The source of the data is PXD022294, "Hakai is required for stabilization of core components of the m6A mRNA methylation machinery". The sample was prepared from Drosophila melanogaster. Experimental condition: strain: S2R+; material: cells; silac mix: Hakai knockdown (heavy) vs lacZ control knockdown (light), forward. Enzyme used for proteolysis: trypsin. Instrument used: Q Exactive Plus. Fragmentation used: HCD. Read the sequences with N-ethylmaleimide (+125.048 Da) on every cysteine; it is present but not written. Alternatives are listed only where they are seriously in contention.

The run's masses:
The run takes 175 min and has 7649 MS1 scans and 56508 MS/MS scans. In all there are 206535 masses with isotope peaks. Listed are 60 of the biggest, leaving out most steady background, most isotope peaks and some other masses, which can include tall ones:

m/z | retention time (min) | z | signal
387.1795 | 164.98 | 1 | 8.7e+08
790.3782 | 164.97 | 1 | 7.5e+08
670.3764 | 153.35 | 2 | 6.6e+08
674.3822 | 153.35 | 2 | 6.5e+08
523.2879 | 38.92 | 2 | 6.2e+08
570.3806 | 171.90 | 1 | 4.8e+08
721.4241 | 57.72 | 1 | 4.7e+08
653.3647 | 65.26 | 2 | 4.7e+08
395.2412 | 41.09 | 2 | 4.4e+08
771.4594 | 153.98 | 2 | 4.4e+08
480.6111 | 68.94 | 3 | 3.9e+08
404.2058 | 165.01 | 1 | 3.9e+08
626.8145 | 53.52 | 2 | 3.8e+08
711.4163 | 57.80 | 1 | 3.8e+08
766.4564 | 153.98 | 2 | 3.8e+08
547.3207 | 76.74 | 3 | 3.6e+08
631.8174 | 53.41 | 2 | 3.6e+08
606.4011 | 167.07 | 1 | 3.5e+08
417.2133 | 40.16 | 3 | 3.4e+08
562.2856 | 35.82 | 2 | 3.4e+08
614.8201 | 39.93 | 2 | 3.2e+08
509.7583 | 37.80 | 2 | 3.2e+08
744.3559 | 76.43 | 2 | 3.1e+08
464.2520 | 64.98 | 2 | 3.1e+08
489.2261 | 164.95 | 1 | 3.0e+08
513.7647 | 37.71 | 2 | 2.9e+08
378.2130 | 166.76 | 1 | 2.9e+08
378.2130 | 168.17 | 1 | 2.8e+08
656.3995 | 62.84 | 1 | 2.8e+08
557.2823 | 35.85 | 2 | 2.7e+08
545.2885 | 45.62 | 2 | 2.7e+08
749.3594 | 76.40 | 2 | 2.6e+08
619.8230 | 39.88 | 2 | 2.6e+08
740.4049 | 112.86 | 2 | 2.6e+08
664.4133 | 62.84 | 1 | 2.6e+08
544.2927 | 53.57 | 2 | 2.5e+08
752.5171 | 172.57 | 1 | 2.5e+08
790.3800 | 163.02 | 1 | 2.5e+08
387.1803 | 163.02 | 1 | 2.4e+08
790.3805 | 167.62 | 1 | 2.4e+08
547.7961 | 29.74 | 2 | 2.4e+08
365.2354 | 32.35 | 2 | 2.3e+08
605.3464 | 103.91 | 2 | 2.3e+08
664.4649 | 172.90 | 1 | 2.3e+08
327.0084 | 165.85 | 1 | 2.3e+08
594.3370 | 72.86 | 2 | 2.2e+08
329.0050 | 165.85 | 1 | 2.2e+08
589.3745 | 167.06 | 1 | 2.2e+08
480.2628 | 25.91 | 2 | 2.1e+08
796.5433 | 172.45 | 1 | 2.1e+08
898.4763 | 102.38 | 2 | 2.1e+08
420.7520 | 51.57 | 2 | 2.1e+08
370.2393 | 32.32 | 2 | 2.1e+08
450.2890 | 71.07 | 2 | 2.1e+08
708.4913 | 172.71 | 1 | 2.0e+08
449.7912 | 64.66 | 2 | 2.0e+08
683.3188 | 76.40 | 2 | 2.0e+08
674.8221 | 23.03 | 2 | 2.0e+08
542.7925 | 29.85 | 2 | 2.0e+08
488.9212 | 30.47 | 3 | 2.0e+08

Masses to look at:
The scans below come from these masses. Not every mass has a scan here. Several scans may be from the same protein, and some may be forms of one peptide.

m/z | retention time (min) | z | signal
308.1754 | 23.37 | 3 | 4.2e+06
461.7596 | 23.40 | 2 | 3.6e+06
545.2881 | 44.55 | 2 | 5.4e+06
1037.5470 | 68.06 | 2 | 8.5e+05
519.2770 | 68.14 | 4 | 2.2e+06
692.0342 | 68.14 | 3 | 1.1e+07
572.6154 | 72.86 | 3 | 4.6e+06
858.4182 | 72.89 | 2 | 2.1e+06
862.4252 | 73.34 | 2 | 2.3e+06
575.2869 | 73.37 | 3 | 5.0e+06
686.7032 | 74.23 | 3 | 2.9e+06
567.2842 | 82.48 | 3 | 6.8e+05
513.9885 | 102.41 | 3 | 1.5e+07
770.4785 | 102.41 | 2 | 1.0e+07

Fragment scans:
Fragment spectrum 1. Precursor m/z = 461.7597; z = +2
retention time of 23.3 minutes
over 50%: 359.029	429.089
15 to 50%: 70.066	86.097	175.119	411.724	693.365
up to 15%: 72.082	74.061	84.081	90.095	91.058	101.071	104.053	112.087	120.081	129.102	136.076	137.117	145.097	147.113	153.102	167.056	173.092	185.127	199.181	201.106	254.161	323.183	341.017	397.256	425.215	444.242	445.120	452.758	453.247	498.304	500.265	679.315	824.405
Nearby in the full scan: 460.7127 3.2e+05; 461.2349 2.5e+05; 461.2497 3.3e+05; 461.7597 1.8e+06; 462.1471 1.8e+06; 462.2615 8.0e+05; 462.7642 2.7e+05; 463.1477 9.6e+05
Peptide: LLRDYSR (confidence 0.80)
From: T-complex protein 1 subunit eta (CCT7, Q9VHL2), if the peptide is right
What each peak is:
imm. L/I: 86.097
y1: 175.119
y3: 425.215
b4: 498.304
prec-NH3²⁺: 453.247
a2: 199.181
imm. R-NH3: 112.087
imm. Y: 136.076
y5-NH3: 679.315
prec-H2O²⁺: 452.758

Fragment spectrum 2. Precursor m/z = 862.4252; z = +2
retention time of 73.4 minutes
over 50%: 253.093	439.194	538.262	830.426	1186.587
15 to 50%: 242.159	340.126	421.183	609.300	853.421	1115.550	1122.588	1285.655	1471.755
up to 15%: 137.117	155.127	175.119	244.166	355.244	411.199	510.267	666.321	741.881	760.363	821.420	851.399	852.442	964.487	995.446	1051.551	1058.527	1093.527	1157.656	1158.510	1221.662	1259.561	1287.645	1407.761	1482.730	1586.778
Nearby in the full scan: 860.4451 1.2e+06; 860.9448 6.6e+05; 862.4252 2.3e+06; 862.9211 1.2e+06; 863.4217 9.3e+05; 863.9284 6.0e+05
Peptide: HDSVVAGGGAIEM[Oxidation]ELSK[Label:13C(6)15N(2)] (confidence 0.99)
From: T-complex protein 1 subunit eta (CCT7, Q9VHL2)
What each peak is:
prec-CH4SO²⁺: 830.426
b2: 253.093
y12: 1186.587
b5: 538.262
b4: 439.194
y11: 1115.550
b6: 609.300
prec-H2O²⁺: 853.421
y13: 1285.655
y15: 1471.755
b3: 340.126
b4-H2O: 421.183
y2: 242.159
y12-CH4SO: 1122.588
y11-CH4SO: 1051.551
b11: 964.487
b7: 666.321
y1: 155.127
a5: 510.267
y15-CH4SO: 1407.761
y10: 1058.527
y13-CH4SO: 1221.662
y3: 355.244
y1-H2O: 137.117
y16: 1586.778
y6: 760.363
a4: 411.199
b10: 851.399
b12: 1093.527

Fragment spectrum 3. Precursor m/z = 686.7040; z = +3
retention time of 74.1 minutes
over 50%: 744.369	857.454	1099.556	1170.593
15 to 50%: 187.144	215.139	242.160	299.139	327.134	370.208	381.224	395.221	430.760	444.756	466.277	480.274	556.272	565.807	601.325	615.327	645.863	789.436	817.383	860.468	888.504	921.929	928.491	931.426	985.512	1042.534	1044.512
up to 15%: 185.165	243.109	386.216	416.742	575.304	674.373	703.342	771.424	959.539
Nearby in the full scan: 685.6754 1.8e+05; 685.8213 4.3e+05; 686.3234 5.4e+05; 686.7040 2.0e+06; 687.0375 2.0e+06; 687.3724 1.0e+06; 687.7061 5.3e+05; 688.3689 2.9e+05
Peptide: TIK[Label:13C(6)15N(2)]HDSVVAGGGAIEMELSK[Label:13C(6)15N(2)] (confidence 0.99)
From: T-complex protein 1 subunit eta (CCT7, Q9VHL2)
What each peak is:
y11: 1099.556
y6: 744.369
y12: 1170.593
y7: 857.454
a2: 187.144
y10: 1042.534
b7: 789.436
y5: 615.327
b8²⁺: 444.756
y9: 985.512
b8: 888.504
b2: 215.139
b7²⁺: 395.221
y4-H2O: 466.277
b9²⁺: 480.274
y8: 928.491
b13²⁺: 601.325
b12²⁺: 565.807
y2: 242.160
b9: 959.539
AGGG internal: 243.109
b7-H2O: 771.424
b7-H2O²⁺: 386.216

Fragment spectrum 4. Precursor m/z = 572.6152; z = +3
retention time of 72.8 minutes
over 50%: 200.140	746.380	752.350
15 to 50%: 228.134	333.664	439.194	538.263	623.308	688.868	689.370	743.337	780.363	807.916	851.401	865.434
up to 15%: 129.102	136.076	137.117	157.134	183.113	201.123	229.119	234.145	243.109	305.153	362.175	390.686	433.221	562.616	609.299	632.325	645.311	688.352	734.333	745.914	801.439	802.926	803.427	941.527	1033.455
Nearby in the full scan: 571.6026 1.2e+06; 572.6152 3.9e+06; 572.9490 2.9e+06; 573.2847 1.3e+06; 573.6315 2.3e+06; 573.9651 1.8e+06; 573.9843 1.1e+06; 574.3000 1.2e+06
Compared with scan 2, the neutral mass is about 8.01 Da lighter. Recurring here: scan 2's b4, b5, b6 and b10. Moved by the same mass: that scan's y2 to 234.145, y6 to 752.350.
Peptide: HDSVVAGGGAIEM[Oxidation]ELSK (confidence 0.99)
From: T-complex protein 1 subunit eta (CCT7, Q9VHL2)
What each peak is:
y6: 752.350
b9: 780.363
b10: 851.401
y7: 865.434
b5: 538.263
b4: 439.194
y5: 623.308
VAG internal: 228.134
b7²⁺: 333.664
LS-H2O internal: 183.113
b9²⁺: 390.686
b8²⁺: 362.175
b6: 609.299
y2: 234.145
LS internal: 201.123
y7²⁺: 433.221
y6-CH4SO: 688.352
y1-H2O: 129.102
y7-CH4SO: 801.439
AGGG internal: 243.109
b6²⁺: 305.153
y6-H2O: 734.333

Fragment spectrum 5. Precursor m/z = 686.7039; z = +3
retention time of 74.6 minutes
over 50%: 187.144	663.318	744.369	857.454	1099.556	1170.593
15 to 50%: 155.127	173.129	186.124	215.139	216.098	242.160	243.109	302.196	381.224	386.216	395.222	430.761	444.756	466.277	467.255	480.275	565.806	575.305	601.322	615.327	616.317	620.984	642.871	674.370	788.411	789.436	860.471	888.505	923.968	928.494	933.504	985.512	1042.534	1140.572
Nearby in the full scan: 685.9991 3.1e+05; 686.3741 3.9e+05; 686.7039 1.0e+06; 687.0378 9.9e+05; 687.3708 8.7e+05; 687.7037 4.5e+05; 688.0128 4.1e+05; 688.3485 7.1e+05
The same precursor as scan 3 and at about the same time. The peaks in common include that scan's y5, y6, y7, y8, y9, y10, y11 and y12.
Peptide: TIK[Label:13C(6)15N(2)]HDSVVAGGGAIEMELSK[Label:13C(6)15N(2)] (confidence 0.99)
From: T-complex protein 1 subunit eta (CCT7, Q9VHL2)
What each peak is:
y11: 1099.556
y6: 744.369
y7: 857.454
y12: 1170.593
a2: 187.144
b7: 789.436
y10: 1042.534
y5: 615.327
y9: 985.512
y4-H2O: 466.277
b9²⁺: 480.275
b7²⁺: 395.222
b8²⁺: 444.756
b8: 888.505
b2: 215.139
b13²⁺: 601.322
y4-NH3: 467.255
b12²⁺: 565.806
y8: 928.494
y2: 242.160
y1: 155.127
b7-H2O²⁺: 386.216
AGGG internal: 243.109

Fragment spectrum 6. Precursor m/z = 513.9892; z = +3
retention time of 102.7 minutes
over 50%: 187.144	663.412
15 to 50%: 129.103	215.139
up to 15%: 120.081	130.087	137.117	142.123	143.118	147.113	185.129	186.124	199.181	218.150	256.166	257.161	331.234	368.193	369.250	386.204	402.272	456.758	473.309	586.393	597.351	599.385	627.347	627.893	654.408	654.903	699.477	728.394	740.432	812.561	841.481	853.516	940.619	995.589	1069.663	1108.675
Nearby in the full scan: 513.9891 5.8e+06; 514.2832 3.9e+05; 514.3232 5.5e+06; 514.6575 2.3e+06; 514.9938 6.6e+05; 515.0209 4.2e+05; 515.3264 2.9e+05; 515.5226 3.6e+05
Peptide: TIAGKEQLLIAAIAK (confidence 0.99)
From: T-complex protein 1 subunit eta (CCT7, Q9VHL2)
What each peak is:
a2: 187.144
y13²⁺: 663.412
y1-H2O: 129.103
b2: 215.139
y6: 586.393
y7: 699.477
y2: 218.150
y5: 473.309
y12²⁺: 627.893
y10: 1069.663
KEQ internal: 386.204
y9: 940.619
y11²⁺: 599.385
y8: 812.561
GK internal: 186.124
y1: 147.113
y4: 402.272
b8: 841.481
y3: 331.234
AGK internal: 257.161
y13-NH3²⁺: 654.903
y13-H2O²⁺: 654.408
b7: 728.394
KEQ-H2O internal: 368.193
IA internal: 185.129
IAA internal: 256.166
LIAA internal: 369.250
y1-NH3: 130.087

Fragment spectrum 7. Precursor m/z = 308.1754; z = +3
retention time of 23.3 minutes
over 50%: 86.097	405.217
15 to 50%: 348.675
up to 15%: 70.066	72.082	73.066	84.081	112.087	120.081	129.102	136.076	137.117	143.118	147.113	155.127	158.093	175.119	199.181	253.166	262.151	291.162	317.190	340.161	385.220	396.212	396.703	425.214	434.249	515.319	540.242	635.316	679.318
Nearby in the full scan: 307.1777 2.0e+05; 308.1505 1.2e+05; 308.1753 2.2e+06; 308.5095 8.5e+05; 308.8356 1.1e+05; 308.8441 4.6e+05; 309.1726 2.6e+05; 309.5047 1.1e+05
Peptide: LLRDYSR (confidence 0.99)
From: T-complex protein 1 subunit eta (CCT7, Q9VHL2)
What each peak is:
y6²⁺: 405.217
imm. L/I: 86.097
y5²⁺: 348.675
a2: 199.181
y1: 175.119
imm. Y: 136.076
y2: 262.151
y3: 425.214
y6-NH3²⁺: 396.703
y6-H2O²⁺: 396.212
y4: 540.242
LRD internal: 385.220
imm. R-NH3: 112.087
y5-NH3²⁺: 340.161
y1-NH3: 158.093
y5-NH3: 679.318

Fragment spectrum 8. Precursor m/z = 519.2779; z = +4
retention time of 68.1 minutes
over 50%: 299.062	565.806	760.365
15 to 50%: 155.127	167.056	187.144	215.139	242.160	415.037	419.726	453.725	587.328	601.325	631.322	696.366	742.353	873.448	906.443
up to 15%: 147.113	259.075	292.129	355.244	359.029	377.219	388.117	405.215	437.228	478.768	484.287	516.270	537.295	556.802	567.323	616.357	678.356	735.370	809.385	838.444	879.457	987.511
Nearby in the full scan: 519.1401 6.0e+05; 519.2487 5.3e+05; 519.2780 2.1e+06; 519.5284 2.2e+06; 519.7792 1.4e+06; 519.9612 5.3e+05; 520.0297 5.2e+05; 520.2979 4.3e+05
Against scan 3, the neutral mass is about 15.99 Da heavier. The peaks in common include that scan's b2, b12²⁺, b13²⁺ and y2. Moved by the same mass: scan 3's y5 to 631.322, y6 to 760.365, y7 to 873.448.
Peptide: TIK[Label:13C(6)15N(2)]HDSVVAGGGAIEM[Oxidation]ELSK[Label:13C(6)15N(2)] (confidence 0.99)
From: T-complex protein 1 subunit eta (CCT7, Q9VHL2)
What each peak is:
y6: 760.365
b12²⁺: 565.806
b13²⁺: 601.325
y5: 631.322
a2: 187.144
y6-CH4SO: 696.366
y2: 242.160
y6-H2O: 742.353
y7: 873.448
y1: 155.127
b2: 215.139
y4: 484.287
y7²⁺: 437.228
y3: 355.244
b12-H2O²⁺: 556.802
b11²⁺: 537.295
y5-CH4SO: 567.323

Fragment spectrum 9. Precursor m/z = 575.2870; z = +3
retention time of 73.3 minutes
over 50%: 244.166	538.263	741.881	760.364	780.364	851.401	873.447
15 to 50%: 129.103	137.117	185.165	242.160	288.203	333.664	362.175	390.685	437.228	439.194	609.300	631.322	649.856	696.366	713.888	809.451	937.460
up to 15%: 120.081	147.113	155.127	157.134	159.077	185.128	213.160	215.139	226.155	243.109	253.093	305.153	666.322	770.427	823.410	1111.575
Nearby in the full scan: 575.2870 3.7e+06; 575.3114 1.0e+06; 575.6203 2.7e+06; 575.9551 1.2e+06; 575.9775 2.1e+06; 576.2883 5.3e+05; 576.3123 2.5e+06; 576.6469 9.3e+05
The same neutral mass as scan 2, in a different charge state and at about the same time. Recurring here: that scan's b4, b5, b6, b7, b10, y1, y2 and y6.
Peptide: HDSVVAGGGAIEM[Oxidation]ELSK[Label:13C(6)15N(2)] (confidence 0.99)
From: T-complex protein 1 subunit eta (CCT7, Q9VHL2)
What each peak is:
y6: 760.364
b10: 851.401
b9: 780.364
b5: 538.263
y7: 873.447
b8²⁺: 362.175
y5: 631.322
b7²⁺: 333.664
y6-CH4SO: 696.366
b4: 439.194
b6: 609.300
y2: 242.160
b9²⁺: 390.685
y7²⁺: 437.228
y7-CH4SO: 809.451
y1-H2O: 137.117
AI-CO internal: 157.134
b6²⁺: 305.153
a10: 823.410
AGGG internal: 243.109
y1: 155.127
AI internal: 185.128
b7: 666.322
b2: 253.093

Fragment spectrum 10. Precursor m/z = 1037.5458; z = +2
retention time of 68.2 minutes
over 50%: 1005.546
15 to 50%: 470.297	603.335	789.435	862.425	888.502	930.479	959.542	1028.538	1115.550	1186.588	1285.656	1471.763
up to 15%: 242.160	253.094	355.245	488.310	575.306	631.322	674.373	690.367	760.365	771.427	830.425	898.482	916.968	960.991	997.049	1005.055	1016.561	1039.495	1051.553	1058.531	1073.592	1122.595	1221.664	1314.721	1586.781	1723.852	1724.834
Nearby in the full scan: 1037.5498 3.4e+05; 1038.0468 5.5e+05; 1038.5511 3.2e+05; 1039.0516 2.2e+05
Same neutral mass as scan 8, at another charge and at about the same time. Shared peaks include that scan's y2, y3, y5 and y6.
Peptide: TIK[Label:13C(6)15N(2)]HDSVVAGGGAIEM[Oxidation]ELSK[Label:13C(6)15N(2)] (confidence 0.99)
From: T-complex protein 1 subunit eta (CCT7, Q9VHL2)
What each peak is:
prec-CH4SO²⁺: 1005.546
y12: 1186.588
y17²⁺: 862.425
y18²⁺: 930.479
y13: 1285.656
b9: 959.542
b8: 888.502
y11: 1115.550
b7: 789.435
prec-H2O²⁺: 1028.538
b5: 603.335
b4-H2O: 470.297
y15: 1471.763
y16: 1586.781
y6: 760.365
y18-CH4SO²⁺: 898.482
y5: 631.322
y12-CH4SO: 1122.595
y10: 1058.531
y11-CH4SO: 1051.553
b18²⁺: 916.968
y17: 1723.852
b14: 1314.721
y17-CH4SO²⁺: 830.425
b10: 1016.561
b6: 690.367
b7-H2O: 771.427
y13-CH4SO: 1221.664
y2: 242.160
b4: 488.310
b11: 1073.592
HD internal: 253.094
y3: 355.245

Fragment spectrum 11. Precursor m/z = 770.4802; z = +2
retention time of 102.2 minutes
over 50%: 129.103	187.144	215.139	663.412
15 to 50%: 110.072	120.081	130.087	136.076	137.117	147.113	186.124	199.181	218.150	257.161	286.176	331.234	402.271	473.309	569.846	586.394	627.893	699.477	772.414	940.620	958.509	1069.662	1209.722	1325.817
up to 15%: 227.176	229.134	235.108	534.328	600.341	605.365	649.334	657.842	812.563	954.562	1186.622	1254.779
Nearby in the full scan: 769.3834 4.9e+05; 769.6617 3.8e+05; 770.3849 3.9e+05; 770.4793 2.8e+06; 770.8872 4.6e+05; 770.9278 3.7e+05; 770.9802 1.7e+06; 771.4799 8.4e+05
The same neutral mass as scan 6, in a different charge state and at about the same time. Shared peaks include scan 6's y5, y6, y7, y8, y9, y10, y12²⁺ and y13²⁺.
Peptide: TIAGKEQLLIAAIAK (confidence 0.99)
From: T-complex protein 1 subunit eta (CCT7, Q9VHL2)
What each peak is:
y13²⁺: 663.412
a2: 187.144
y1-H2O: 129.103
b2: 215.139
y10: 1069.662
y2: 218.150
y1: 147.113
y12²⁺: 627.893
b11²⁺: 569.846
y13: 1325.817
y5: 473.309
y9: 940.620
GK internal: 186.124
AGK internal: 257.161
LL-CO internal: 199.181
y3: 331.234
y7: 699.477
y4: 402.271
y6: 586.394
b3: 286.176
b12: 1209.722
y1-NH3: 130.087
b10²⁺: 534.328
y12: 1254.779
b12²⁺: 605.365
LL internal: 227.176
b9: 954.562
b6: 600.341
y8: 812.563

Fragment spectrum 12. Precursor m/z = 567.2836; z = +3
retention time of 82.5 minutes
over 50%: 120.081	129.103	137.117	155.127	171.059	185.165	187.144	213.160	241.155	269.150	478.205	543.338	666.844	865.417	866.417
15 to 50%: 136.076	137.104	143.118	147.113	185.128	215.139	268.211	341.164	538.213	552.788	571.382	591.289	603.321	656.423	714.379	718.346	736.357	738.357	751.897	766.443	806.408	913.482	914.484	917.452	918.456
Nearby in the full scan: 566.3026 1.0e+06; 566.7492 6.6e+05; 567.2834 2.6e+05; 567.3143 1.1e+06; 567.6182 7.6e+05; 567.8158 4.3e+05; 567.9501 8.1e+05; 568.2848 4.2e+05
Peptide: HDSVVAGGGAIEMELSK (confidence 0.60)
From: T-complex protein 1 subunit eta (CCT7, Q9VHL2), if the peptide is right
What each peak is:
y1-H2O: 129.103
b6-H2O: 591.289
y6-H2O: 718.346
y6: 736.357
y1: 147.113

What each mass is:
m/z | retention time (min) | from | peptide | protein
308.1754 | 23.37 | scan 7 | LLRDYSR | CCT7
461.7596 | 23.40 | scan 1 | LLRDYSR (uncertain) | CCT7, if the peptide is right
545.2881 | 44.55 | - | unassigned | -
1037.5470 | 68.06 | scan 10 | TIK[Label:13C(6)15N(2)]HDSVVAGGGAIEM[Oxidation]ELSK[Label:13C(6)15N(2)] | CCT7
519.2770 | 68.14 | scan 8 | TIK[Label:13C(6)15N(2)]HDSVVAGGGAIEM[Oxidation]ELSK[Label:13C(6)15N(2)] | CCT7
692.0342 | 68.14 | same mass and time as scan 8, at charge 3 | TIK[Label:13C(6)15N(2)]HDSVVAGGGAIEM[Oxidation]ELSK[Label:13C(6)15N(2)] | CCT7
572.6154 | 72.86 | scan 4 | HDSVVAGGGAIEM[Oxidation]ELSK | CCT7
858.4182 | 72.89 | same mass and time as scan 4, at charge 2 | HDSVVAGGGAIEM[Oxidation]ELSK | CCT7
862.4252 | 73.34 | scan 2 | HDSVVAGGGAIEM[Oxidation]ELSK[Label:13C(6)15N(2)] | CCT7
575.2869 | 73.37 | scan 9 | HDSVVAGGGAIEM[Oxidation]ELSK[Label:13C(6)15N(2)] | CCT7
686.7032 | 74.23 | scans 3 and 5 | TIK[Label:13C(6)15N(2)]HDSVVAGGGAIEMELSK[Label:13C(6)15N(2)] | CCT7
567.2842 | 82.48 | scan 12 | HDSVVAGGGAIEMELSK (uncertain) | CCT7, if the peptide is right
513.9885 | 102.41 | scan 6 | TIAGKEQLLIAAIAK | CCT7
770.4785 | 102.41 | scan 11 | TIAGKEQLLIAAIAK | CCT7

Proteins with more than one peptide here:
- Scans 2, 3, 4, 5, 6, 7, 8, 9, 10 and 11: 4 peptides of T-complex protein 1 subunit eta (CCT7, Q9VHL2). These scans cover residues 398-439 of its 544 residues. Scans 1 and 12 may belong here too.